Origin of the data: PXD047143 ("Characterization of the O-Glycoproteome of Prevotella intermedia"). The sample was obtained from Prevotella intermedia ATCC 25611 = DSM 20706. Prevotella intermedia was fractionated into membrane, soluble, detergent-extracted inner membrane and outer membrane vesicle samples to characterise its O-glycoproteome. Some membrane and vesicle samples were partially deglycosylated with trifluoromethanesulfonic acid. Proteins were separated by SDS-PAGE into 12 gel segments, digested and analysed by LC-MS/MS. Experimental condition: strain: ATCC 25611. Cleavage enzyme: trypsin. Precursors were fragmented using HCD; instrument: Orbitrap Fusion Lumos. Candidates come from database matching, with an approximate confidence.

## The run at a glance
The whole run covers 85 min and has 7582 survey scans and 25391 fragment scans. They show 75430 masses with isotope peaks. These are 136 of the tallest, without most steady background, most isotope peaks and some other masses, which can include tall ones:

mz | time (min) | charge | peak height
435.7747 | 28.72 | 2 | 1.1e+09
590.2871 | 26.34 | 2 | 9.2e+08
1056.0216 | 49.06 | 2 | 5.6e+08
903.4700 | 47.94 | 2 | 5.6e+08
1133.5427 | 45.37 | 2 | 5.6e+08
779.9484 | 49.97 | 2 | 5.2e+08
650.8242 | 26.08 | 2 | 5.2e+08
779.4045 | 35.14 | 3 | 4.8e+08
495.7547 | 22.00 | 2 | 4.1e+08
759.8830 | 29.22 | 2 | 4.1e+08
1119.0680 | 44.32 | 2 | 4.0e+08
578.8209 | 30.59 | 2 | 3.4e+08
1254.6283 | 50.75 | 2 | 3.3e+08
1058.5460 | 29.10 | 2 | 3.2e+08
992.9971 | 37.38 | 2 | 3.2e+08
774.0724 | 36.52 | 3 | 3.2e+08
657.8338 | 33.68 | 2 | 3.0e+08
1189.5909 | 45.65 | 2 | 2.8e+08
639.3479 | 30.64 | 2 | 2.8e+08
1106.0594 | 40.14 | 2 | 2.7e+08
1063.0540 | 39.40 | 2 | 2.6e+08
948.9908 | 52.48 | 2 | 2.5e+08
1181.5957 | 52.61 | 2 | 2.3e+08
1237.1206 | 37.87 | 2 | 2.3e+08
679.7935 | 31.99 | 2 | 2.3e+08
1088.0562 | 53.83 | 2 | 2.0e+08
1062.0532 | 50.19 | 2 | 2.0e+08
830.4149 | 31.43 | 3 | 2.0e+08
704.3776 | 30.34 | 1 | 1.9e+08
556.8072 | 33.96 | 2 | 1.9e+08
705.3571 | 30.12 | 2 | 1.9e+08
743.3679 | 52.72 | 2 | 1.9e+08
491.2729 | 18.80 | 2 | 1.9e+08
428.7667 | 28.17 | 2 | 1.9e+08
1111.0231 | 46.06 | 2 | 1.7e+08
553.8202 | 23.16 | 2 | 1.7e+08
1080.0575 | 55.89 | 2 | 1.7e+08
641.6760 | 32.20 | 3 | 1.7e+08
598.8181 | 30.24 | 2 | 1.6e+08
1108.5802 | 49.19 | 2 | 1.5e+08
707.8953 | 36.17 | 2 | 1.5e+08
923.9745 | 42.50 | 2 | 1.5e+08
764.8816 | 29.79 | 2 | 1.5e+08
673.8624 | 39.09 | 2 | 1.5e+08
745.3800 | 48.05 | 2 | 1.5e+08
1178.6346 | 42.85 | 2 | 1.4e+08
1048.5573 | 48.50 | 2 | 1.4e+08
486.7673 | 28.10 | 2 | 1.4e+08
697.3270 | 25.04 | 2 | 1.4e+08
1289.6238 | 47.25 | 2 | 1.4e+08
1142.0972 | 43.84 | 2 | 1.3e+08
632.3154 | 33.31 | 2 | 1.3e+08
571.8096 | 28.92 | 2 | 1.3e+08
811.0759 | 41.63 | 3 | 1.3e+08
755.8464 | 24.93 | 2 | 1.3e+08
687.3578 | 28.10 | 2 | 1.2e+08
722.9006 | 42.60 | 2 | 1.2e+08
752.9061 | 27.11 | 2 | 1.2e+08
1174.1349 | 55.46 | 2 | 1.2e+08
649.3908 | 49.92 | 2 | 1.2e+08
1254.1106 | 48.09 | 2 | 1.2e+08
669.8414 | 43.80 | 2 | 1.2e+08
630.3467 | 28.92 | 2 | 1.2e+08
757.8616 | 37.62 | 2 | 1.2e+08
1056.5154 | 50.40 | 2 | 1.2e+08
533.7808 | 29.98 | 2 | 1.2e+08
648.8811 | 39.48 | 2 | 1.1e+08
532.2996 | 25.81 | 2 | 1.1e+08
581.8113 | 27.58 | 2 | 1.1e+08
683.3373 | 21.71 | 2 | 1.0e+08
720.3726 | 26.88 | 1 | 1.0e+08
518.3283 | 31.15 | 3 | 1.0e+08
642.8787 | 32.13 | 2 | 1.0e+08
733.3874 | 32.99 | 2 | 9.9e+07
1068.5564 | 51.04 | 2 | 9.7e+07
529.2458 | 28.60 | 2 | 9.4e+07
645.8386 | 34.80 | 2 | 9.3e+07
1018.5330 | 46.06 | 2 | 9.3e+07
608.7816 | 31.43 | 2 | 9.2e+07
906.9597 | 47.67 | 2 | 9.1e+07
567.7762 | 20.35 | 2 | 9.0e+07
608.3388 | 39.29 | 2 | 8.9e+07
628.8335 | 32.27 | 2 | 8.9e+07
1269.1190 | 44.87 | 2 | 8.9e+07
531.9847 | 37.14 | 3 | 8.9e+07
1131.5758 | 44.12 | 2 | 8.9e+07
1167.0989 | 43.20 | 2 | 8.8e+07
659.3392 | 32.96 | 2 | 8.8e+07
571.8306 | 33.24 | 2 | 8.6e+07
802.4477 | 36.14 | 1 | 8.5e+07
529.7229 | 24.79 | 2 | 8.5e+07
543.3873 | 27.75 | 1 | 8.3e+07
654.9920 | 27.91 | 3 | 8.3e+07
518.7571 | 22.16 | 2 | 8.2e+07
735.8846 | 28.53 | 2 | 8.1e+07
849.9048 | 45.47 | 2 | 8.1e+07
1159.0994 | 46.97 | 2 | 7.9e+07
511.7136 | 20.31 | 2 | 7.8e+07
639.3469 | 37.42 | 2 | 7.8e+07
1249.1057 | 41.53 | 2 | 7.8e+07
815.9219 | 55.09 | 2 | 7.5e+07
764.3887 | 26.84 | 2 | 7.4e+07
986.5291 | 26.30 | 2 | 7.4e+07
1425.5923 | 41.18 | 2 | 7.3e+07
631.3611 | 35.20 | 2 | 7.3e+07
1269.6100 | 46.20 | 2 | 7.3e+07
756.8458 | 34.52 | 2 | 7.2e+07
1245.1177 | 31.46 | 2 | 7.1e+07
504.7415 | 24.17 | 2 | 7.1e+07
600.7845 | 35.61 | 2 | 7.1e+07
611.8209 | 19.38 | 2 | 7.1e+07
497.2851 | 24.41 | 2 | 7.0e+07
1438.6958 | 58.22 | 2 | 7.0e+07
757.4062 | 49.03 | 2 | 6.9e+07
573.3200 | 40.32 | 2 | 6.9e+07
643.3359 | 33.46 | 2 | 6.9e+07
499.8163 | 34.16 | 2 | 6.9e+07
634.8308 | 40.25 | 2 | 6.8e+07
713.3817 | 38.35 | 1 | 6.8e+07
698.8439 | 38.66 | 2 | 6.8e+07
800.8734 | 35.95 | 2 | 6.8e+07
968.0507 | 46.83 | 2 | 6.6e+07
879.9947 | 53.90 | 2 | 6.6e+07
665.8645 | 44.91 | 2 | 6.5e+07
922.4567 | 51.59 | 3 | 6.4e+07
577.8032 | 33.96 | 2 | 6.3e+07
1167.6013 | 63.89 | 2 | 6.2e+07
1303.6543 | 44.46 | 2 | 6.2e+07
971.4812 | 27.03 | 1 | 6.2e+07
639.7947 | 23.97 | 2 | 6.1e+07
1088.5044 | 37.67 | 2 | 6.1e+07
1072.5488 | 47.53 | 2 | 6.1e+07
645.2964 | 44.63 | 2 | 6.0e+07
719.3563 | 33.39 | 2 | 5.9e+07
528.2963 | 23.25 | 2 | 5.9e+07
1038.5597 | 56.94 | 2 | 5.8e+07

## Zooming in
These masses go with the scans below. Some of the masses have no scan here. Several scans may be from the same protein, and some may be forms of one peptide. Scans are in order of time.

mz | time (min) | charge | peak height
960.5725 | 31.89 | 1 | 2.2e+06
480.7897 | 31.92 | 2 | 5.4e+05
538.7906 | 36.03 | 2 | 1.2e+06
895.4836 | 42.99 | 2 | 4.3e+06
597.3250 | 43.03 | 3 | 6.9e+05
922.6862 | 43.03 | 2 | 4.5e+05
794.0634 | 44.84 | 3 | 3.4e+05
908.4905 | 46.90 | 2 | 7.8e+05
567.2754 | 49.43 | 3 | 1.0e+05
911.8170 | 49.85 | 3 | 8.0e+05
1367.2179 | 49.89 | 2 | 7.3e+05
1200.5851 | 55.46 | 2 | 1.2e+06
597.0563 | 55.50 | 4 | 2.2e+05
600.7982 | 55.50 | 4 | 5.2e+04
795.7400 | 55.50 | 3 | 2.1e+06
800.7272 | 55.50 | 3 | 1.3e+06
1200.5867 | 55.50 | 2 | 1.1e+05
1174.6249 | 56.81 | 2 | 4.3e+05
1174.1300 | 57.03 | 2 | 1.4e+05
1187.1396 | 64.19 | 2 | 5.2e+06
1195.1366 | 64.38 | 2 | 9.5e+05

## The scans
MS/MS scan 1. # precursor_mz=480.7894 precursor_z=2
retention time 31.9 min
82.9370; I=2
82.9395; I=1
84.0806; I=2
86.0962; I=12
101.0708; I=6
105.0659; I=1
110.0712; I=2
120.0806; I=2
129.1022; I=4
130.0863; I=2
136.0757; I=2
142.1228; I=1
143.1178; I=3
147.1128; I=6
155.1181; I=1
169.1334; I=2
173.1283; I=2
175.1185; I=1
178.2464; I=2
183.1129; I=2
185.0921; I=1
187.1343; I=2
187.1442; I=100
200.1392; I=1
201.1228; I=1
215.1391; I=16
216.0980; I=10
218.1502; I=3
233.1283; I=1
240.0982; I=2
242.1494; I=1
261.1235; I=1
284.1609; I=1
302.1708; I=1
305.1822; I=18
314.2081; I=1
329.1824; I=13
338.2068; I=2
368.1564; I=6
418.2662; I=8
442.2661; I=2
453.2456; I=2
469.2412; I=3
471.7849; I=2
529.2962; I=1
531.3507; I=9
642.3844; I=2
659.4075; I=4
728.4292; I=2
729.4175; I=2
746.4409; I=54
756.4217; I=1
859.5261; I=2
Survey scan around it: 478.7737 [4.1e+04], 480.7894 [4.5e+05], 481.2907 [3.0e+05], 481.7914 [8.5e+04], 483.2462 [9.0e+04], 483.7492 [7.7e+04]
Marked peaks: a(2) (187.14) | y(7) (746.44) | y(3) (305.18) | b(2) (215.14) | internal-LSQ (329.18) | imm(L/I) (86.10) | internal-SQ (216.10) | y(5) (531.35) | y(4) (418.27) | imm(Q) (101.07) | y(1) (147.11) | y(1)-18 (129.10) | y(6) (659.41) | y(2) (218.15) | y(1)-17 (130.09) | internal-LSQL (442.27) | y(6)-17 (642.38) | imm(K-17) (84.08) | y(7)-17 (729.42) | parent-18^2 (471.78) | y(7)-18 (728.43) | y(8) (859.53) | internal-LIS (314.21) | b(3)-18 (284.16) | y(2)-18 (200.14) | y(2)-17 (201.12) | b(3) (302.17) | internal-QL (242.15)
Proposed peptide: TLSQLISAK
Confidence in the match: 99%

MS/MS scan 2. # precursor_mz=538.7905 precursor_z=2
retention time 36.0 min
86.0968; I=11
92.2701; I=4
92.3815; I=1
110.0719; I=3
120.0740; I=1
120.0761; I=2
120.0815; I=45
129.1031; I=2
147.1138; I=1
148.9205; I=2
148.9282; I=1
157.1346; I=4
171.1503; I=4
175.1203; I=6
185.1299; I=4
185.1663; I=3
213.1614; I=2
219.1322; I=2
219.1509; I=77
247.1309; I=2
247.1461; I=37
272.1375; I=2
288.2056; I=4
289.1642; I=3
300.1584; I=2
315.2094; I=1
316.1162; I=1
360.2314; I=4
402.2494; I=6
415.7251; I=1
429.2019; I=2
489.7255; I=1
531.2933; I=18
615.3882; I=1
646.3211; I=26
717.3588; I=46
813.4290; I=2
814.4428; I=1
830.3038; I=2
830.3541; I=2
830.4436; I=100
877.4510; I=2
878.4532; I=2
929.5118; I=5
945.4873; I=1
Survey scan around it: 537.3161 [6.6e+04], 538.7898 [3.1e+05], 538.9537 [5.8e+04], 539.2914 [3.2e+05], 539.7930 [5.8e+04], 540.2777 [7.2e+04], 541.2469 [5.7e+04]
Marked peaks: y(7) (830.44) | a(2) (219.15) | y(6) (717.36) | imm(F) (120.08) | b(2) (247.15) | y(5) (646.32) | y(4) (531.29) | imm(L/I) (86.10) | y(3) (402.25) | y(1) (175.12) | y(8) (929.51) | b(3) (360.23) | internal-LA (185.13) | internal-LA-28 (157.13) | internal-VL-28 (185.17) | y(2) (289.16) | y(2)-17 (272.14) | internal-LADE (429.20) | internal-VL (213.16) | internal-LAD (300.16) | internal-ADE (316.12) | y(7)^2 (415.73)
Proposed peptide: FVLADEINR
Confidence in the match: 99%

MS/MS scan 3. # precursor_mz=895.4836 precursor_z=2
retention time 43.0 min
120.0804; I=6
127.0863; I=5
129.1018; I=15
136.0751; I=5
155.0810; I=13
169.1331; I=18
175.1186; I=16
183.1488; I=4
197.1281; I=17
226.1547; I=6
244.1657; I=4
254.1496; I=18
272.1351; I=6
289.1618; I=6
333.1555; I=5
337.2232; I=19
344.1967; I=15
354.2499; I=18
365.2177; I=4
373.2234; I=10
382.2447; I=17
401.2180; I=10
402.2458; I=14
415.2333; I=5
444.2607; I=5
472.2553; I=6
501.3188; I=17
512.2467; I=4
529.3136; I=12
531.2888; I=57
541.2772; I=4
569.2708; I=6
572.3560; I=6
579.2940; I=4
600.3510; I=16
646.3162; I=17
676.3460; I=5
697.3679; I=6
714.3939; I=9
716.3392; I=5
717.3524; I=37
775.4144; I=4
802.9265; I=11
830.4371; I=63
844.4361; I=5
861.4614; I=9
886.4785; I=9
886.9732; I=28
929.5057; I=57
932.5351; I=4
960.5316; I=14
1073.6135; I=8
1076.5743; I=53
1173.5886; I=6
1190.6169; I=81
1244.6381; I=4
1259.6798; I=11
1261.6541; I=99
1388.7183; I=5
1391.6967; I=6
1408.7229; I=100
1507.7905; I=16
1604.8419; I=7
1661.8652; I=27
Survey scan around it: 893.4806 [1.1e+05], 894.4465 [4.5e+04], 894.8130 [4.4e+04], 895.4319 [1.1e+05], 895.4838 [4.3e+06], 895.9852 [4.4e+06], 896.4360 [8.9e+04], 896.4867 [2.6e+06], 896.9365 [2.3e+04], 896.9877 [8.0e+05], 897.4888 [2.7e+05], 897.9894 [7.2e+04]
Compared with scan 2, the neutral mass is about 713.39 Da heavier. The peaks in common include that scan's y(1), y(2), y(3), y(4), y(5), y(6), y(7) and y(8). Moved by the same mass: scan 2's b(2) to 960.53 (b(9) here), b(3) to 1073.61 (b(10) here).
Marked peaks: y(12) (1408.72) | y(11) (1261.65) | y(10) (1190.62) | y(7) (830.44) | y(8) (929.51) | y(4) (531.29) | y(9) (1076.57) | y(6) (717.35) | parent-17^2 (886.97) | y(15) (1661.87) | a(4) (354.25) | internal-PV-28 (169.13) | internal-GPV (254.15) | y(5) (646.32) | b(4) (382.24) | a(5) (501.32) | internal-PV (197.13) | y(1) (175.12) | y(13) (1507.79) | b(6) (600.35) | internal-PVF (344.20) | y(3) (402.25) | b(9) (960.53) | internal-GP (155.08) | b(5) (529.31) | b(12) (1259.68) | y(14)^2 (802.93) | internal-GPVF (401.22) | parent-18^2 (886.48) | b(8) (861.46) | b(7) (714.39) | b(10) (1073.61) | y(14) (1604.84) | imm(F) (120.08) | b(9)-17^2 (472.26) | a(6) (572.36) | y(10)-17 (1173.59) | y(12)-17 (1391.70) | y(2)-17 (272.14) | y(2) (289.16) | b(7)-17 (697.37) | internal-PVFA (415.23) | b(13) (1388.72) | internal-FAN (333.16) | internal-GP-28 (127.09) | internal-PVFANF (676.35) | b(8)-17 (844.44) | b(4)-17 (365.22) | a(9) (932.54) | y(11)-17 (1244.64)
Proposed peptide: KGPVFANFVLADEINR
Confidence in the match: 99%

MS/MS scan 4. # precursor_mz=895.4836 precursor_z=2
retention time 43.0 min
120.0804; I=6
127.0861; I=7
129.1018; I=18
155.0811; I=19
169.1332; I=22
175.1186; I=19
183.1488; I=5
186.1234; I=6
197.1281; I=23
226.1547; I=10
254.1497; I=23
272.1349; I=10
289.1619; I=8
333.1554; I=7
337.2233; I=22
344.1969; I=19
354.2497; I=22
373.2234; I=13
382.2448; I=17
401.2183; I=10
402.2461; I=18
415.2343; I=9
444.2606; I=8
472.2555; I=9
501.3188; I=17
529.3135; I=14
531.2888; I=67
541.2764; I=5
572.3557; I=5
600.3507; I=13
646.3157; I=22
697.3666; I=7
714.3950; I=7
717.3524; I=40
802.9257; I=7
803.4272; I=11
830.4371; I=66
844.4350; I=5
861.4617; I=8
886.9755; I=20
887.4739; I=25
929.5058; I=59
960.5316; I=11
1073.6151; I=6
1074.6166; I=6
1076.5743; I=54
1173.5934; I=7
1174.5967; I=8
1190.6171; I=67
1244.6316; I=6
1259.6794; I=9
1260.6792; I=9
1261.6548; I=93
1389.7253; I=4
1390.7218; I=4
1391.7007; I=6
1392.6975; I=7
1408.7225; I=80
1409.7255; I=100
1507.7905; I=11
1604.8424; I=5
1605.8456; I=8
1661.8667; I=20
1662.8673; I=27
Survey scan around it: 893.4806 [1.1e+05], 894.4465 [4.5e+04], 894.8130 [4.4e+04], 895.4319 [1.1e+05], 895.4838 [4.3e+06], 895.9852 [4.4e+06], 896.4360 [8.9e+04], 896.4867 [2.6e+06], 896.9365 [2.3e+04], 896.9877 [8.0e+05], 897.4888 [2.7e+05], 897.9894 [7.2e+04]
The same precursor as scan 3 and at about the same time. The peaks in common include scan 3's y(9), y(10), y(11), y(12), y(13), y(14), y(14)^2 and y(15).
Marked peaks: y(12) isotope (1409.73) | y(11) (1261.65) | y(12) (1408.72) | y(4) (531.29) | y(10) (1190.62) | y(7) (830.44) | y(8) (929.51) | y(9) (1076.57) | y(6) (717.35) | y(15) isotope (1662.87) | parent-17^2 isotope (887.47) | internal-GPV (254.15) | internal-PV (197.13) | internal-PV-28 (169.13) | y(5) (646.32) | a(4) (354.25) | y(15) (1661.87) | parent-17^2 (886.98) | y(1) (175.12) | internal-GP (155.08) | internal-PVF (344.20) | y(3) (402.25) | b(4) (382.24) | a(5) (501.32) | b(5) (529.31) | b(6) (600.35) | b(9) (960.53) | y(14)^2 isotope (803.43) | y(13) (1507.79) | internal-GPVF (401.22) | y(2)-17 (272.13) | b(12) isotope (1260.68) | b(12) (1259.68) | internal-PVFA (415.23) | b(9)-17^2 (472.26) | y(14) isotope (1605.85) | y(2) (289.16) | b(8) (861.46) | y(10)-17 isotope (1174.60) | b(7)-17 (697.37) | internal-GP-28 (127.09) | internal-FAN (333.16) | y(14)^2 (802.93) | y(12)-17 isotope (1392.70) | b(7) (714.40) | y(10)-17 (1173.59) | b(10) isotope (1074.62) | y(11)-17 (1244.63) | y(12)-17 (1391.70) | imm(F) (120.08) | b(10) (1073.62) | b(2) (186.12) | a(6) (572.36) | y(14) (1604.84) | b(8)-17 (844.44) | y(12)-18 (1390.72)
Proposed peptide: KGPVFANFVLADEINR
Confidence in the match: 99%

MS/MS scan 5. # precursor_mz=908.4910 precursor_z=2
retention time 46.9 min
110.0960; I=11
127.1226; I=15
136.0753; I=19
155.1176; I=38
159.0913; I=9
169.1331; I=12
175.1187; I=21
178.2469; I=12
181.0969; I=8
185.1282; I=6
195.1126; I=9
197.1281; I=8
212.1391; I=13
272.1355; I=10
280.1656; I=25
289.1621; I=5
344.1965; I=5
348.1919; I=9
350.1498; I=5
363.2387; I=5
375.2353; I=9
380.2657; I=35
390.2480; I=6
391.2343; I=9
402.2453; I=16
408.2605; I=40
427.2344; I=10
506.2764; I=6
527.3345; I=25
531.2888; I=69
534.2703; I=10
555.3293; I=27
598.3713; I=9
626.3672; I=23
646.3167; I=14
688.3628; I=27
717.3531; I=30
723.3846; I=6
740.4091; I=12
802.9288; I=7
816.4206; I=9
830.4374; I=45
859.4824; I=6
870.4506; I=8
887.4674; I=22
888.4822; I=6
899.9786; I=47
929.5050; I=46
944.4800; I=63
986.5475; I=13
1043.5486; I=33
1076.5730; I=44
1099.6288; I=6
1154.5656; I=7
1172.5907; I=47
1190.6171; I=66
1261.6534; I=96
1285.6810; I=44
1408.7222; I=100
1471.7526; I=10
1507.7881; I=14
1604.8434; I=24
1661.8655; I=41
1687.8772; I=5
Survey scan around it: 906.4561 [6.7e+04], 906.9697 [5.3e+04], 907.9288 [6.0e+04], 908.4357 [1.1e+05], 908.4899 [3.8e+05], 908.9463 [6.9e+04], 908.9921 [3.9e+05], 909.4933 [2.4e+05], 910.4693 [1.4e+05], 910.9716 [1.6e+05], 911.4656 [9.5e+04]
Relative to scan 3, this peptide measures about 26.01 Da heavier. The peaks in common include that scan's y(9), y(10), y(11), y(12), y(13), y(14), y(14)^2 and y(15). Moved by the same mass: scan 3's b(4) to 408.26, b(5) to 555.33, b(6) to 626.37, b(7) to 740.41, b(9) to 986.55.
Marked peaks: y(12) (1408.72) | y(11) (1261.65) | y(4) (531.29) | y(10) (1190.62) | parent-17^2 (899.98) | y(8) (929.51) | y(7) (830.44) | y(9) (1076.57) | y(15) (1661.87) | b(4) (408.26) | b(1) (155.12) | a(4) (380.27) | y(6) (717.35) | b(5) (555.33) | a(5) (527.33) | y(14) (1604.84) | b(6) (626.37) | y(1) (175.12) | y(3) (402.25) | a(1) (127.12) | y(13) (1507.79) | y(5) (646.32) | b(2) (212.14) | b(9) (986.55) | internal-PV-28 (169.13) | b(7) (740.41) | y(2)-17 (272.14) | b(4)-17 (391.23) | a(6) (598.37) | b(2)-17 (195.11) | internal-PV (197.13) | b(8)-17 (870.45) | y(14)^2 (802.93) | b(10) (1099.63) | internal-LA (185.13) | b(7)-17 (723.38) | b(4)-18 (390.25) | y(2) (289.16) | internal-PVF (344.20)
Proposed peptide: (+26.02)-KGPVFANFVLADEINR
Confidence in the match: 90%

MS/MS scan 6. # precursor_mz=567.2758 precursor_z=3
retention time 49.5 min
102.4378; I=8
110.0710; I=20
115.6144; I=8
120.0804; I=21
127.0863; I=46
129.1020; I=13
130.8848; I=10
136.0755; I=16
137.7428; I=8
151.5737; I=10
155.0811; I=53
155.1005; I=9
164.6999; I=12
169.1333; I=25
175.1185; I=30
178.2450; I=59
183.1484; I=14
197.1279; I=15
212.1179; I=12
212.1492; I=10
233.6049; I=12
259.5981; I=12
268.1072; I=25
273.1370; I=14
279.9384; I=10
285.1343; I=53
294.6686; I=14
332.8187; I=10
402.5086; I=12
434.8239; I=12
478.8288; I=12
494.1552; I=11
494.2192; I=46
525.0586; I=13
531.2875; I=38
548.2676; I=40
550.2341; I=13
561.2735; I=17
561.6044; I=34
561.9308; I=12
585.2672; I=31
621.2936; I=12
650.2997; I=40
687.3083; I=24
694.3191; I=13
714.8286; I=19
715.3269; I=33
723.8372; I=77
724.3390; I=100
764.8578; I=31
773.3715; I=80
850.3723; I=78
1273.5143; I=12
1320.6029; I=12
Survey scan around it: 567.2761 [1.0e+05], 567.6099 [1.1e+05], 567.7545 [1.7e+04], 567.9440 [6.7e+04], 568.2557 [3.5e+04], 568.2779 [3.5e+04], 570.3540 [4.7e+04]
Marked peaks: y(12)^2 isotope (724.34) | y(13)^2 (773.37) | y(7)-18 (850.37) | y(12)^2 (723.84) | b(2) (155.08) | a(2) (127.09) | y(11)^2 (650.30) | y(14)^3 (548.27) | y(4) (531.29) | parent-17^3 (561.60) | y(12)-17^2 (715.33) | y(13)-17^2 (764.86) | y(1) (175.12) | internal-PV-28 (169.13) | imm(F) (120.08) | y(12)-18^2 (714.83) | parent-18^3 (561.27) | internal-PV (197.13)
Proposed peptide: GPVFANFVLADEINR and a calcium ion in place of two protons (+37.947 Da), position not fixed by the fragments
Confidence in the match: 30%

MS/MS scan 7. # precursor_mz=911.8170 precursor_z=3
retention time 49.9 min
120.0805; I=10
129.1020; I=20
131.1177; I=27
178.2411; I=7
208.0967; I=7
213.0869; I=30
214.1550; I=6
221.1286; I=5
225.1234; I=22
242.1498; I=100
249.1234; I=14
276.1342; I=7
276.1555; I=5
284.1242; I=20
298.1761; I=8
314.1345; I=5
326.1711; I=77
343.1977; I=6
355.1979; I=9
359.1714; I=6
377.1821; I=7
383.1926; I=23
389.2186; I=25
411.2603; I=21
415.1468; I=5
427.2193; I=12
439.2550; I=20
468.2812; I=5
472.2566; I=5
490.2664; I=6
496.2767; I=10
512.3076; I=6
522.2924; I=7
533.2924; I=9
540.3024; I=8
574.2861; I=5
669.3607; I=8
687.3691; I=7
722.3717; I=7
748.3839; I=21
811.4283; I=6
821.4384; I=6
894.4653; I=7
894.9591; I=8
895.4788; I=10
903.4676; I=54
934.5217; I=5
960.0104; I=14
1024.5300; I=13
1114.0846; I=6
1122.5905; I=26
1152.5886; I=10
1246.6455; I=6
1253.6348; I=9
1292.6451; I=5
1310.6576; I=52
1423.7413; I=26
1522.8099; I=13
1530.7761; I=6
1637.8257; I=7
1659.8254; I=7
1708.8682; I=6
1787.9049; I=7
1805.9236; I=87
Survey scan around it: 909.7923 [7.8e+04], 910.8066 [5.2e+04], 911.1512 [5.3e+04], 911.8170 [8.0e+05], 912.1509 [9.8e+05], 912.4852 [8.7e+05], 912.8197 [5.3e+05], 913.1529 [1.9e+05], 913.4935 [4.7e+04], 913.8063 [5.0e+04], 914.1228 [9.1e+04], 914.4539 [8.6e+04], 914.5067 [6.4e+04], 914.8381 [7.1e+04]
Marked peaks: b(2) (242.15) | y(16) (1805.92) | internal-PDL (326.17) | y(16)^2 (903.47) | y(11) (1310.66) | internal-PD (213.09) | y(12) (1423.74) | y(20)^2 (1122.59) | b(3) (389.22) | internal-PADV (383.19) | b(2)-17 (225.12) | y(6) (748.38) | y(1)-18 (129.10) | internal-PDLL (439.26) | internal-PAD (284.12) | y(17)^2 (960.01) | internal-FT (249.12) | y(13) (1522.81) | y(8) (1024.53) | internal-TPDL (427.22) | y(9) (1152.59) | internal-PADVI (496.28) | imm(F) (120.08) | y(10) (1253.63) | y(4) (533.29) | y(16)-17^2 (894.96) | y(14) (1637.83) | internal-QFT (377.18) | y(16)-18 (1787.90) | internal-QF (276.13) | y(16)-18^2 (894.47) | y(15) (1708.87) | y(22)^2 (1246.65) | internal-TQI (343.20) | y(20)-17^2 (1114.08) | b(4) (490.27) | internal-QFT-18 (359.17) | a(2) (214.16) | b(4)-18 (472.26) | y(11)-18 (1292.65) | y(2) (276.16) | internal-FT-28 (221.13) | internal-TPD (314.13)
Proposed peptide: IQFTPDLLPADVIGTQIYSQKEEK
Confidence in the match: 99%

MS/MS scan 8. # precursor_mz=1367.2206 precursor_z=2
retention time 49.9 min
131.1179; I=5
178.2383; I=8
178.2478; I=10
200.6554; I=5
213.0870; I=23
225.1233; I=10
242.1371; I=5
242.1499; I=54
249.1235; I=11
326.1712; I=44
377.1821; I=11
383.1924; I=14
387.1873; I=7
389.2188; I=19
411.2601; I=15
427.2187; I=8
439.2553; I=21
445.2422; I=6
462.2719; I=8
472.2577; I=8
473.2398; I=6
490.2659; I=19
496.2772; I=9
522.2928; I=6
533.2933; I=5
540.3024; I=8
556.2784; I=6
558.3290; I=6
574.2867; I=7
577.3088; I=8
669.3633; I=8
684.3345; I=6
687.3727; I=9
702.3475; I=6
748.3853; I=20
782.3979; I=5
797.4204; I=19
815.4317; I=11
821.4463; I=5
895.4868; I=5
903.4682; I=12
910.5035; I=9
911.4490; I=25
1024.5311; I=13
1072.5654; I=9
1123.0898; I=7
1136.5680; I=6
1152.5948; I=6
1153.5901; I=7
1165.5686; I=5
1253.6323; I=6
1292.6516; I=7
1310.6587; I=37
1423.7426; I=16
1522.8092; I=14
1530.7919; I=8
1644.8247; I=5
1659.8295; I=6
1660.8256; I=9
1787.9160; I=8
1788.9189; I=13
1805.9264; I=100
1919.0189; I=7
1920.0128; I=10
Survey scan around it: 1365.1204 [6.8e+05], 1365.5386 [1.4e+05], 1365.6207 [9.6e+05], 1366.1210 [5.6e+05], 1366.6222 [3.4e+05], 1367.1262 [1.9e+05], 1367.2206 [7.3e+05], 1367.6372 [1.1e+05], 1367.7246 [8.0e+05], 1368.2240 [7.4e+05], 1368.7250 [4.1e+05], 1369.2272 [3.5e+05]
Same neutral mass as scan 7, in a different charge state and at about the same time. Shared peaks include scan 7's y(8), y(9), y(10), y(11), y(12), y(13), y(16) and y(16)^2.
Marked peaks: y(16) (1805.93) | b(2) (242.15) | internal-PDL (326.17) | y(11) (1310.66) | y(7) (911.45) | internal-PD (213.09) | internal-PDLL (439.26) | y(6) (748.39) | b(3) (389.22) | b(7)-18 (797.42) | b(4) (490.27) | y(12) (1423.74) | internal-PADV (383.19) | y(13) (1522.81) | y(16)-17 (1788.92) | y(8) (1024.53) | y(16)^2 (903.47) | internal-QFT (377.18) | internal-FT (249.12) | b(7) (815.43) | b(2)-17 (225.12) | y(17) isotope (1920.01) | internal-PADVI (496.28) | b(8)-18 (910.50) | y(16)-18 (1787.92) | internal-TPDL (427.22) | b(4)-18 (472.26) | a(4) (462.27) | y(11)-18 (1292.65) | y(9) isotope (1153.59) | y(17) (1919.02) | y(3)-18 (387.19) | b(6) (702.35) | y(9) (1152.59) | y(10) (1253.63) | b(4)-17 (473.24) | b(6)-18 (684.33) | y(4) (533.29)
Proposed peptide: IQFTPDLLPADVIGTQIYSQKEEK
Confidence in the match: 99%

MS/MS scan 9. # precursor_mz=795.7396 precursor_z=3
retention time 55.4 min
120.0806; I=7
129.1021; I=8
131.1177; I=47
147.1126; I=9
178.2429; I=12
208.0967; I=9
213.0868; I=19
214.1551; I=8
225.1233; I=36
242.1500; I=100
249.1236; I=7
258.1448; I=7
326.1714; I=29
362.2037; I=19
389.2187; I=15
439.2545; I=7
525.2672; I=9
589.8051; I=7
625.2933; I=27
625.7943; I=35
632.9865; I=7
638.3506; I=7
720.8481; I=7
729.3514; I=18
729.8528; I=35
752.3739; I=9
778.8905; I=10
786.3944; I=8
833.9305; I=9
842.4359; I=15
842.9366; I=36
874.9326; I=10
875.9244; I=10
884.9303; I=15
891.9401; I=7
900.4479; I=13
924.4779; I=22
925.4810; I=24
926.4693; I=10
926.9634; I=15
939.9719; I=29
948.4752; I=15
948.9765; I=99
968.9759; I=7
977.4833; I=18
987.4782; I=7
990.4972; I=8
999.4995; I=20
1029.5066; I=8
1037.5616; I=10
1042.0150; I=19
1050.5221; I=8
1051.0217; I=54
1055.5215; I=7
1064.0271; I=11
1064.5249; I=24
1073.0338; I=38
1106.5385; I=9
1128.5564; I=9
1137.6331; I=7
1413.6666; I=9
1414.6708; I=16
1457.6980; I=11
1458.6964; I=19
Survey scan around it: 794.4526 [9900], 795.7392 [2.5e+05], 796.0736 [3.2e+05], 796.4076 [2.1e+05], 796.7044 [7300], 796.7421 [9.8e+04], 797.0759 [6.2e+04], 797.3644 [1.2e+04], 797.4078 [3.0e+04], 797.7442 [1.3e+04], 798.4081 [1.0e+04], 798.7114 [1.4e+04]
Against scan 8, the neutral mass is about 348.23 Da lighter. The peaks in common include scan 8's b(2) and b(3). Shifted by that mass, divided by the ion's charge: scan 8's y(16) to 1457.70 (y(13) here), y(16)^2 to 729.35 (y(13)^2 here).
Marked peaks: b(2) (242.15) | b(2)-17 (225.12) | internal-PDL (326.17) | y(19)-17^2 isotope (1064.52) | y(8) isotope (925.48) | y(8) (924.48) | y(13) isotope (1458.70) | y(3) (362.20) | y(13)^2 (729.35) | y(17)^2 (948.48) | b(3) (389.22) | y(15)^2 (842.44) | y(19)-17^2 (1064.03) | y(13) (1457.70) | y(9) (1037.56) | y(4) (525.27) | y(1) (147.11) | y(1)-18 (129.10) | a(2) (214.16) | y(2)-17 (258.14) | imm(F) (120.08) | y(5) (638.35) | internal-PDLL (439.25)
Proposed peptide: IQFTPDLLPADVIGTQIYSQK, carrying a calcium ion in place of two protons (+37.947 Da) at an undetermined site
Confidence in the match: 90%

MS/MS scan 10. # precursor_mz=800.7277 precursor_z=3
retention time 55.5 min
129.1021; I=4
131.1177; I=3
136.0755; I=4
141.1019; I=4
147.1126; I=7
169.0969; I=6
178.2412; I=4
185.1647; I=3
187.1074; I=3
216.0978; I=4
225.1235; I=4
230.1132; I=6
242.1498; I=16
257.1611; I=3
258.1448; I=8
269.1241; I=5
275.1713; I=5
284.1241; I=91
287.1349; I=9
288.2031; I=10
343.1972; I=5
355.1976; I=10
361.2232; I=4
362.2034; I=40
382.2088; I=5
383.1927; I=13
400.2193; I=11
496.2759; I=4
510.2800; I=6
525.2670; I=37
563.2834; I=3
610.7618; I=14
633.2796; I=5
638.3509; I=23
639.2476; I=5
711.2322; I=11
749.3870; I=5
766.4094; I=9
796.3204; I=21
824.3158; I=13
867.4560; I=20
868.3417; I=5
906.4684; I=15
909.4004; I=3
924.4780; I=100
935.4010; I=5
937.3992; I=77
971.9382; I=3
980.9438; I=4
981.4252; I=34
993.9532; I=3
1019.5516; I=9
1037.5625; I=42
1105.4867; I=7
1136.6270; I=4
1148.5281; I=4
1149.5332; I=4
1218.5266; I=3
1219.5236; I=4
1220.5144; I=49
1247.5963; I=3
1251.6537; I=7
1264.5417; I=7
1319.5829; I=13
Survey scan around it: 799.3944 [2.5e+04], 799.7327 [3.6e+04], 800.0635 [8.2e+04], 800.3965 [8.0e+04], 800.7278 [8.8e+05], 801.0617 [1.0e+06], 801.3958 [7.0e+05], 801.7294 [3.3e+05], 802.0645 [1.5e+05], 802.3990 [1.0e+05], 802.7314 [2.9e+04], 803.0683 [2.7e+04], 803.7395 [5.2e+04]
Compared with scan 9, this peptide measures about 14.96 Da heavier. The peaks in common include that scan's b(2), y(1), y(3), y(4), y(5), y(8) and y(9).
Marked peaks: y(8) (924.48) | internal-PAD (284.12) | y(9) (1037.56) | y(3) (362.20) | y(4) (525.27) | b(8) (981.43) | y(5) (638.35) | y(7) (867.46) | b(2) (242.15) | y(8)-18 (906.47) | internal-PADV (383.19) | internal-IGTQ (400.22) | y(9)-18 (1019.55) | y(6) (766.41) | internal-GTQ (287.13) | y(2)-17 (258.14) | y(1) (147.11) | b(11) (1264.54) | y(11) (1251.65) | internal-PA (169.10) | y(9)-18^2 (510.28) | internal-TQ (230.11) | b(7) (868.34) | internal-GTQ-18 (269.12) | internal-TQI (343.20) | y(2) (275.17) | y(6)-17 (749.39) | y(10) (1136.63) | internal-SQ (216.10) | a(3) (361.22) | y(1)-18 (129.10) | internal-PADVI (496.28) | imm(Y) (136.08) | internal-PA-28 (141.10) | b(2)-17 (225.12) | y(2)-18 (257.16)
Proposed peptide: IQFTPDLLPADVIGTQIYSQK + an iron(III) ion in place of three protons (+52.911 Da) (site open)
Confidence in the match: 90%

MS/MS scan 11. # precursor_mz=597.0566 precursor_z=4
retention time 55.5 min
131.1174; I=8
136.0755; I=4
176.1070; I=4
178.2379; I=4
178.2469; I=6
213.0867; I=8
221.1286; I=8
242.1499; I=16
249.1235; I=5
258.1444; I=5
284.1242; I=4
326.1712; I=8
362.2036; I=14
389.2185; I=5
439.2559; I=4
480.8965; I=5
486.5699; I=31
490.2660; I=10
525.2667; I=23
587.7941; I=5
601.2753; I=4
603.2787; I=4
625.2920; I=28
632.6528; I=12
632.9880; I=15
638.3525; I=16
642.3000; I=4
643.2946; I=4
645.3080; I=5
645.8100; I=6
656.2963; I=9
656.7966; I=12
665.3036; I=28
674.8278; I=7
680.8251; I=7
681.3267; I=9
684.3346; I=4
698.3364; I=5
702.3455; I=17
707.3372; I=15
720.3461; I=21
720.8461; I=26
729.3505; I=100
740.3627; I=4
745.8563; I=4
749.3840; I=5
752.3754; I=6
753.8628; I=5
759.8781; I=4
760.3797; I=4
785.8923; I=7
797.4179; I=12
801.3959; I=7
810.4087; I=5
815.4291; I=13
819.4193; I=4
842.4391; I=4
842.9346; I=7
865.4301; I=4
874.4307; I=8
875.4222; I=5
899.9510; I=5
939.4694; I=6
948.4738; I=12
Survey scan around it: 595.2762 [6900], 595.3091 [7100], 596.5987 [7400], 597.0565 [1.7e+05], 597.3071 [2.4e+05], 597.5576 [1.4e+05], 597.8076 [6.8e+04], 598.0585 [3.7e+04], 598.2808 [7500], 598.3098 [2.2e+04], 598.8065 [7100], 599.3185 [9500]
The same neutral mass as scan 9, in a different charge state and at about the same time. Recurring here: that scan's b(2), b(3), y(3), y(4), y(5), y(13)^2, y(15)^2 and y(17)^2.
Marked peaks: y(13)^2 (729.35) | y(13)-18^2 isotope (720.85) | y(4) (525.27) | y(13)-18^2 (720.35) | b(6) (702.35) | b(2) (242.15) | y(5) (638.35) | y(3) (362.20) | b(7) (815.43) | b(7)-18 (797.42) | y(17)^2 (948.47) | b(4) (490.27) | y(12)^2 isotope (681.33) | internal-PD (213.09) | internal-FT-28 (221.13) | internal-PDL (326.17) | y(15)^2 isotope (842.93) | y(14)^2 (785.89) | y(12)^2 (680.83) | y(17)-18^2 (939.47) | y(11)^2 isotope (645.81) | y(16)^2 (899.95) | y(6)-17 (749.38) | internal-FT (249.12) | y(2)-17 (258.14) | b(3) (389.22) | y(11)^2 (645.31) | imm(Y) (136.08) | internal-PDLL (439.26) | y(15)^2 (842.44) | b(6)-18 (684.33)
Proposed peptide: IQFTPDLLPADVIGTQIYSQK with a calcium ion in place of two protons (+37.947 Da) (unlocalised)
Confidence in the match: 90%

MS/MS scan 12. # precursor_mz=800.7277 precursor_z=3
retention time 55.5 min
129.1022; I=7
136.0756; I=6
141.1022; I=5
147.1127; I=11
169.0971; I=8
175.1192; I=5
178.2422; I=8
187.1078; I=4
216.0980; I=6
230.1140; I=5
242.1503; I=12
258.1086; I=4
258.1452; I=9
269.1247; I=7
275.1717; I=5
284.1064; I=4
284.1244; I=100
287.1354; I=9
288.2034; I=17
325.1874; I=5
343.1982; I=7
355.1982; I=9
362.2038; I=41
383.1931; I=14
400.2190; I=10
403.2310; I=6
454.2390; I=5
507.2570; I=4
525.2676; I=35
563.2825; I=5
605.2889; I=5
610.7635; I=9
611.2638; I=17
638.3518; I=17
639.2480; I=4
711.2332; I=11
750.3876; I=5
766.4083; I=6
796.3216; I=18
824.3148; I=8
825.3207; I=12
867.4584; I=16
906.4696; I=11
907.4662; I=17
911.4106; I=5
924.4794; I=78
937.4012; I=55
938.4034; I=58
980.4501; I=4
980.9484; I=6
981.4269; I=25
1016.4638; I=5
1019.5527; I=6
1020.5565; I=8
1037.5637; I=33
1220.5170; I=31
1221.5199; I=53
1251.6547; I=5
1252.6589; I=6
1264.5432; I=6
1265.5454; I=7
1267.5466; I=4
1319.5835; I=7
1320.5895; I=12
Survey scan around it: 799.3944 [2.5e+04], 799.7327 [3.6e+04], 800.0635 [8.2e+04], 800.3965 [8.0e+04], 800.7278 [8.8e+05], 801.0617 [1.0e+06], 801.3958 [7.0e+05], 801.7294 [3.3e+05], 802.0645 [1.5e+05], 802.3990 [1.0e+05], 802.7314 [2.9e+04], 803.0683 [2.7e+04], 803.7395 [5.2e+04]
Same precursor as scan 10 and at about the same time. Recurring here: scan 10's y(3), y(4), y(5), y(6), y(7), y(8), y(9) and y(11).
Marked peaks: internal-PAD (284.12) | y(8) (924.48) | y(3) (362.20) | y(4) (525.27) | y(9) (1037.56) | b(8) (981.43) | y(5) (638.35) | y(7) (867.46) | internal-PADV (383.19) | b(2) (242.15) | y(8)-18 (906.47) | y(1) (147.11) | internal-IGTQ (400.22) | internal-GTQ (287.14) | y(2)-17 (258.15) | y(1)-18 (129.10) | internal-GTQ-18 (269.12) | b(11) isotope (1265.55) | internal-TQI (343.20) | imm(Y) (136.08) | y(9)-18 (1019.55) | y(11) isotope (1252.66) | y(6) (766.41) | b(11) (1264.54) | y(2) (275.17) | internal-TQI-18 (325.19) | y(11) (1251.65) | y(4)-18 (507.26)
Proposed peptide: IQFTPDLLPADVIGTQIYSQK with an iron(III) ion in place of three protons (+52.911 Da) (unlocalised)
Confidence in the match: 85%

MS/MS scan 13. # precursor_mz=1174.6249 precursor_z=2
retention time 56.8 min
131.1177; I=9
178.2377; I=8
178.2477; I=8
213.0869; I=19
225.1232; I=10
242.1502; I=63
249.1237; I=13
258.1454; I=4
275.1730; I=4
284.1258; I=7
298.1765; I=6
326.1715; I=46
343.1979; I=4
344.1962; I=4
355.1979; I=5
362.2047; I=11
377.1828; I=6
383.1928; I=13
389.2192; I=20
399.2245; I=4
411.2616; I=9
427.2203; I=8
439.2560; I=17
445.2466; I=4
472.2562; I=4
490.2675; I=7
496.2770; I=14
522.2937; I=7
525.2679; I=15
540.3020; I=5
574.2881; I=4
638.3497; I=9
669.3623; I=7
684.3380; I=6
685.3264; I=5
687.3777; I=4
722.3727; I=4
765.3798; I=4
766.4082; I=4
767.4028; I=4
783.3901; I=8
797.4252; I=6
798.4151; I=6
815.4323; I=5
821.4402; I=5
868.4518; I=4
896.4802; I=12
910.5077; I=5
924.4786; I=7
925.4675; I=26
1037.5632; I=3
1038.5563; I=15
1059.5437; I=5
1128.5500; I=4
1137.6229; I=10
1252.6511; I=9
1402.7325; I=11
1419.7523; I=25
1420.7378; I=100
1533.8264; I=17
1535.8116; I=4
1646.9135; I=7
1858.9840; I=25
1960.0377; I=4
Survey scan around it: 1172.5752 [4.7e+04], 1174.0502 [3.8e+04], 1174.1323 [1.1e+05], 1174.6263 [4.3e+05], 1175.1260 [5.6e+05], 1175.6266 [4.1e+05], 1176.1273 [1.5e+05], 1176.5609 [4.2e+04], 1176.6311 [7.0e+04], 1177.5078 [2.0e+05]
Compared with scan 9, the neutral mass is about 36.96 Da lighter. Shared peaks include that scan's b(2), b(3), y(3), y(4) and y(5). Moved by the same mass: that scan's y(13) to 1420.74.
Marked peaks: y(13) (1420.74) | b(2) (242.15) | internal-PDL (326.17) | y(8) (925.47) | y(17) (1858.98) | b(3) (389.22) | internal-PD (213.09) | internal-PDLL (439.26) | y(14) (1533.83) | y(4) (525.27) | y(9) (1038.56) | internal-PADVI (496.28) | internal-PADV (383.19) | internal-FT (249.12) | y(3) (362.20) | y(13)-18 (1402.73) | y(10) (1137.62) | b(2)-17 (225.12) | y(11) (1252.65) | y(5) (638.35) | internal-TPDL (427.22) | internal-PAD (284.13) | y(15) (1646.91) | b(4) (490.27) | internal-QFT (377.18) | b(7)-18 (797.43) | b(6)-18 (684.34) | b(7)-17 (798.42) | b(7) (815.43) | b(6)-17 (685.33) | b(8)-18 (910.51) | y(6) (767.40) | y(18) (1960.04) | b(4)-18 (472.26) | internal-ADVI (399.22) | y(2)-17 (258.15) | y(3)-18 (344.20) | y(7) (868.45) | y(2) (275.17)
Proposed peptide: IQFTPDLLPADVIGTQ(+0.98)IYSQK
Confidence in the match: 95%

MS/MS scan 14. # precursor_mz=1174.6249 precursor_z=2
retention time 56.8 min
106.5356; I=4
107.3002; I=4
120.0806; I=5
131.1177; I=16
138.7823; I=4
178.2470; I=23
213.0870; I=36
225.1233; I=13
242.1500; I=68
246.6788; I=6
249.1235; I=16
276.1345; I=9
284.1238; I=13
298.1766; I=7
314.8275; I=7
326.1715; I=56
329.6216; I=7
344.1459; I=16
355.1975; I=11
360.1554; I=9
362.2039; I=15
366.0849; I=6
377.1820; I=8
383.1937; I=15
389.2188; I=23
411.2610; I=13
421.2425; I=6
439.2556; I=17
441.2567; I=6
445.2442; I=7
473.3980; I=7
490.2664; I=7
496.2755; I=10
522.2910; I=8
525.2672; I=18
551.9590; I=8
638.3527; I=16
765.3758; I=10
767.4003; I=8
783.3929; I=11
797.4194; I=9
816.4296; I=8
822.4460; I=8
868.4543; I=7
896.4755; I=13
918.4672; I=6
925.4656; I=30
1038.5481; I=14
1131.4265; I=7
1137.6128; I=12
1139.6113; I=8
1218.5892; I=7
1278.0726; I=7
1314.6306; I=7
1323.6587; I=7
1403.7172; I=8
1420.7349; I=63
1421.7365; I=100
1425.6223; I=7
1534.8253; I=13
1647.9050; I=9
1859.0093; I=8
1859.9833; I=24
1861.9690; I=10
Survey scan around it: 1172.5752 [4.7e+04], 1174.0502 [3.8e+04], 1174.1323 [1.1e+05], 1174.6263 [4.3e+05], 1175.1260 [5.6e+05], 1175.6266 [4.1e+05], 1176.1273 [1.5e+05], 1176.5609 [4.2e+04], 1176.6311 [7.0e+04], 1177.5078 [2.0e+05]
The same precursor as scan 13 and at about the same time. The peaks in common include scan 13's y(3), y(4), y(5), y(6), y(8), y(9), y(10) and y(13).
Marked peaks: y(13) isotope (1421.74) | b(2) (242.15) | y(13) (1420.73) | internal-PDL (326.17) | y(8) (925.47) | b(3) (389.22) | y(4) (525.27) | internal-PDLL (439.26) | y(5) (638.35) | internal-PADV (383.19) | y(3) (362.20) | y(9) (1038.55) | internal-PAD (284.12) | b(2)-17 (225.12) | y(10) (1137.61) | internal-PADVI (496.28) | b(7)-18 (797.42) | y(13)-17 (1403.72) | y(6) (767.40) | internal-QFT (377.18) | b(4) (490.27) | imm(F) (120.08)
Proposed peptide: IQFTPDLLPADVIGTQ(+0.98)IYSQK
Confidence in the match: 99%

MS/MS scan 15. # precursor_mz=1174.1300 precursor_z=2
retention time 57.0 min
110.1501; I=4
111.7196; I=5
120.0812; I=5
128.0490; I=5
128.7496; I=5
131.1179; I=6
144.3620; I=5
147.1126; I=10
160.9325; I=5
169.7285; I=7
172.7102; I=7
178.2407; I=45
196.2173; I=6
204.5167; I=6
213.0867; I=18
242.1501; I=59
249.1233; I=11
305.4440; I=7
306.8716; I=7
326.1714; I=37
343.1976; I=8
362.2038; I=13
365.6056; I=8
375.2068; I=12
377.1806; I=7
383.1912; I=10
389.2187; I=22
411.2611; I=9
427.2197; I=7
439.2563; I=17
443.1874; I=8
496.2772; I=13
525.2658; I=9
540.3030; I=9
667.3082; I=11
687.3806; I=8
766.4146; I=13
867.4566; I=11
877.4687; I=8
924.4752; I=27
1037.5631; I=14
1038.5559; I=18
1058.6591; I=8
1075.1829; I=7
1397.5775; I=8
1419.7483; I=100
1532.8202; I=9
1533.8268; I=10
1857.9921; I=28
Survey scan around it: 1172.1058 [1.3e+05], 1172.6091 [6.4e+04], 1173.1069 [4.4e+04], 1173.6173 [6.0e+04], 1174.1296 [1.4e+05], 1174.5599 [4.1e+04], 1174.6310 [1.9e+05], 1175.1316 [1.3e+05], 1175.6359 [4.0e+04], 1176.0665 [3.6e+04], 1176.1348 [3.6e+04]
Relative to scan 13, this peptide measures about 0.99 Da lighter. The peaks in common include scan 13's b(2), b(3), y(3) and y(4). Moved by the same mass: scan 13's y(6) to 766.41, y(7) to 867.46, y(8) to 924.48, y(9) to 1037.56, y(13) to 1419.75.
Marked peaks: y(13) (1419.75) | b(2) (242.15) | internal-PDL (326.17) | y(17) (1857.99) | y(8) (924.48) | b(3) (389.22) | internal-PD (213.09) | internal-PDLL (439.26) | y(9) (1037.56) | y(6) (766.41) | internal-PADVI (496.28) | y(3) (362.20) | internal-FT (249.12) | y(7) (867.46) | y(1) (147.11) | y(14) isotope (1533.83) | internal-PADV (383.19) | y(14) (1532.82) | y(4) (525.27) | internal-TQI (343.20) | internal-TPDL (427.22) | internal-QFT (377.18) | imm(F) (120.08)
Proposed peptide: IQFTPDLLPADVIGTQIYSQK
Confidence in the match: 99%

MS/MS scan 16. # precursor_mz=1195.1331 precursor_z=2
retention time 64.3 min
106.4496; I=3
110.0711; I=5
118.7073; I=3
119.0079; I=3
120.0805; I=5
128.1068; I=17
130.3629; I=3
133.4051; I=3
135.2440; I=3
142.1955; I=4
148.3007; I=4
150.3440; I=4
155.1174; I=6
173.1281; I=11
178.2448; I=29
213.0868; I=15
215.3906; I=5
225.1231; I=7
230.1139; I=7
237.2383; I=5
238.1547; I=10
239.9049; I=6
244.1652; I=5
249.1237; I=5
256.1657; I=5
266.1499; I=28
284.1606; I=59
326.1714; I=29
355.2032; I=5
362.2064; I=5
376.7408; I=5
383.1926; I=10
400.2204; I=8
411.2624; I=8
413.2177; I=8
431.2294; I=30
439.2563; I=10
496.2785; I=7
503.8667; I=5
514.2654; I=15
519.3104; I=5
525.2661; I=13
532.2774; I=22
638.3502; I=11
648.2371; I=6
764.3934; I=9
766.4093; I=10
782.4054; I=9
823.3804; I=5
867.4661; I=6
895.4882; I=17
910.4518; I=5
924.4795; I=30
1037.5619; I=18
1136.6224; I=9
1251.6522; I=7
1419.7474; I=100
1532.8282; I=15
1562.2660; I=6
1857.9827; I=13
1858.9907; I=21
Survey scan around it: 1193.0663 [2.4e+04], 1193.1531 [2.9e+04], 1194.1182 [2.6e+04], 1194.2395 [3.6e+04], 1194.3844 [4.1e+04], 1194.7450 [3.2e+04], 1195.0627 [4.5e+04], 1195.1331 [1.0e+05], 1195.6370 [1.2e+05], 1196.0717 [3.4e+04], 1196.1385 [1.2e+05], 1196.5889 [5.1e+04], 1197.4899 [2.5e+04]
Compared with scan 15, the neutral mass is about 42.01 Da heavier. Recurring here: scan 15's y(3), y(4), y(6), y(8), y(9), y(13), y(14) and y(17). Shifted by that mass: that scan's b(2) to 284.16, b(3) to 431.23.
Marked peaks: y(13) (1419.75) | b(2) (284.16) | b(3) (431.23) | y(8) (924.48) | internal-PDL (326.17) | b(2)-18 (266.15) | b(4) (532.28) | y(17) isotope (1858.99) | y(9) (1037.56) | a(1) (128.11) | internal-PD (213.09) | b(4)-18 (514.27) | y(14) (1532.83) | y(17) (1857.98) | y(4) (525.27) | y(5) (638.35) | internal-PADV (383.19) | y(6) (766.41) | internal-PDLL (439.26) | y(10) (1136.62) | internal-IGTQ (400.22) | b(3)-18 (413.22) | internal-PADVI (496.28) | y(11) (1251.65) | internal-TQ (230.11) | y(3) (362.21) | a(2) (256.17) | internal-FT (249.12) | imm(F) (120.08)
Proposed peptide: (+42.01)-IQFTPDLLPADVIGTQIYSQK
Confidence in the match: 85%

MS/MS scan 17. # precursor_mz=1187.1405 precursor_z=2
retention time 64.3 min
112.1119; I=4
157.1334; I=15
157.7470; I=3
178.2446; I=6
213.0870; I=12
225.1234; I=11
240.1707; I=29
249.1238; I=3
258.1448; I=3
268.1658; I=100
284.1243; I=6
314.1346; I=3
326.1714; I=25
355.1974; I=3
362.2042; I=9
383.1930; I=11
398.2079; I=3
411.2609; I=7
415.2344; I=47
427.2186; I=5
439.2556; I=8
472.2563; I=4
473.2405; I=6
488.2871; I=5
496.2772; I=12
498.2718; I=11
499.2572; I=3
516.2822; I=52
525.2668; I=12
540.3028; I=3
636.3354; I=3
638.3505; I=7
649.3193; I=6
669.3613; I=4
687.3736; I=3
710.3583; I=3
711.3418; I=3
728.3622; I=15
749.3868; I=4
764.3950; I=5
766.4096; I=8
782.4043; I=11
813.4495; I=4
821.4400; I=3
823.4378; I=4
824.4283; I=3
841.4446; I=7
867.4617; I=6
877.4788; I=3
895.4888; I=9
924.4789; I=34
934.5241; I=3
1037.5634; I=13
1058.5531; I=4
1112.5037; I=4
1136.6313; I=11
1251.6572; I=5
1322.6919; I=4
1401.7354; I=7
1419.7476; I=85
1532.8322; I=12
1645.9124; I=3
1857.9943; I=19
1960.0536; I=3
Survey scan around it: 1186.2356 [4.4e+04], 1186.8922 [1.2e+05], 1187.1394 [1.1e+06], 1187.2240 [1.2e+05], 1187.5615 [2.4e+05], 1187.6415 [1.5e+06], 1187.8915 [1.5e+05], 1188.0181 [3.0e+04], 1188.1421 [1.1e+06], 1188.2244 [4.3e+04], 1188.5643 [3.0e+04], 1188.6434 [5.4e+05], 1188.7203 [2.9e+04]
Against scan 15, the neutral mass is about 26.02 Da heavier. Recurring here: that scan's y(4), y(6), y(7), y(8), y(9), y(13), y(14) and y(17). Shifted by that mass: scan 15's b(2) to 268.17, b(3) to 415.23.
Marked peaks: b(2) (268.17) | y(13) (1419.75) | b(4) (516.28) | b(3) (415.23) | y(8) (924.48) | a(2) (240.17) | internal-PDL (326.17) | y(17) (1857.99) | b(6) (728.36) | y(9) (1037.56) | y(4) (525.27) | internal-PADVI (496.28) | internal-PD (213.09) | y(14) (1532.83) | y(10) (1136.63) | internal-PADV (383.19) | b(4)-18 (498.27) | y(3) (362.20) | y(6) (766.41) | internal-PDLL (439.26) | y(13)-18 (1401.74) | y(5) (638.35) | b(7) (841.44) | internal-PAD (284.12) | y(7) (867.46) | y(11) (1251.66) | a(4) (488.29) | internal-TPDL (427.22) | y(12) (1322.69) | a(7) (813.45) | b(7)-18 (823.44) | a(1) (112.11) | y(6)-17 (749.39) | internal-FT (249.12) | y(2)-17 (258.14) | b(3)-17 (398.21) | b(4)-17 (499.26) | y(15) (1645.91) | internal-TPD (314.13) | b(6)-17 (711.34)
Proposed peptide: (+26.02)-IQFTPDLLPADVIGTQIYSQK
Confidence in the match: 90%

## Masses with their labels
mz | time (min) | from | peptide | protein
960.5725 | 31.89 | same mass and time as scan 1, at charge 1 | TLSQLISAK | MoxR family ATPase (A0A0T7ANP5)
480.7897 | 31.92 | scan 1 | TLSQLISAK | MoxR family ATPase (A0A0T7ANP5)
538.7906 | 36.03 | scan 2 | FVLADEINR | MoxR family ATPase (A0A0T7ANP5)
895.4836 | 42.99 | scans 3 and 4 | KGPVFANFVLADEINR | MoxR family ATPase (A0A0T7ANP5)
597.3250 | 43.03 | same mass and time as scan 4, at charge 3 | KGPVFANFVLADEINR | MoxR family ATPase (A0A0T7ANP5)
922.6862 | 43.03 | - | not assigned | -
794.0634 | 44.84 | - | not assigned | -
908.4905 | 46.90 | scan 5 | (+26.02)-KGPVFANFVLADEINR | MoxR family ATPase (A0A0T7ANP5)
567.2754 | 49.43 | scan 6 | GPVFANFVLADEINR, carrying a calcium ion in place of two protons (+37.947 Da) at an undetermined site (only a guess) | MoxR family ATPase (A0A0T7ANP5), if the peptide is right
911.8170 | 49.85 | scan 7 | IQFTPDLLPADVIGTQIYSQKEEK | MoxR family ATPase (A0A0T7ANP5)
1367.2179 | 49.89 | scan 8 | IQFTPDLLPADVIGTQIYSQKEEK | MoxR family ATPase (A0A0T7ANP5)
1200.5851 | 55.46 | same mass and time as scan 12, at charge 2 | IQFTPDLLPADVIGTQIYSQK and an iron(III) ion in place of three protons (+52.911 Da), position not fixed by the fragments | MoxR family ATPase (A0A0T7ANP5)
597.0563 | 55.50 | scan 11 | IQFTPDLLPADVIGTQIYSQK, carrying a calcium ion in place of two protons (+37.947 Da) at an undetermined site | MoxR family ATPase (A0A0T7ANP5)
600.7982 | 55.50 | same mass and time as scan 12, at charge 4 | IQFTPDLLPADVIGTQIYSQK + an iron(III) ion in place of three protons (+52.911 Da) (site open) | MoxR family ATPase (A0A0T7ANP5)
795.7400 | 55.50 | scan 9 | IQFTPDLLPADVIGTQIYSQK with a calcium ion in place of two protons (+37.947 Da); the site is not settled | MoxR family ATPase (A0A0T7ANP5)
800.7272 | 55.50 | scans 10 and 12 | IQFTPDLLPADVIGTQIYSQK plus an iron(III) ion in place of three protons (+52.911 Da), site not determined | MoxR family ATPase (A0A0T7ANP5)
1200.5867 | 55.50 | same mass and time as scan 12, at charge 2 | IQFTPDLLPADVIGTQIYSQK and an iron(III) ion in place of three protons (+52.911 Da), position not fixed by the fragments | MoxR family ATPase (A0A0T7ANP5)
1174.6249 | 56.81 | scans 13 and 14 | IQFTPDLLPADVIGTQ(+0.98)IYSQK | MoxR family ATPase (A0A0T7ANP5)
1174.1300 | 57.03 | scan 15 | IQFTPDLLPADVIGTQIYSQK | MoxR family ATPase (A0A0T7ANP5)
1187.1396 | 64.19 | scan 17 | (+26.02)-IQFTPDLLPADVIGTQIYSQK | MoxR family ATPase (A0A0T7ANP5)
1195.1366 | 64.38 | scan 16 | (+42.01)-IQFTPDLLPADVIGTQIYSQK | MoxR family ATPase (A0A0T7ANP5)

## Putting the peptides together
- Scans 1, 2, 3, 4, 5, 7, 8, 9, 10, 11, 12, 13, 14, 15, 16 and 17: 5 peptides of MoxR family ATPase (CLI71_06090, A0A0T7ANP5). These scans cover residues 68-76, 80-103 and 108-123 of its 331 residues. Scan 6 may belong here too.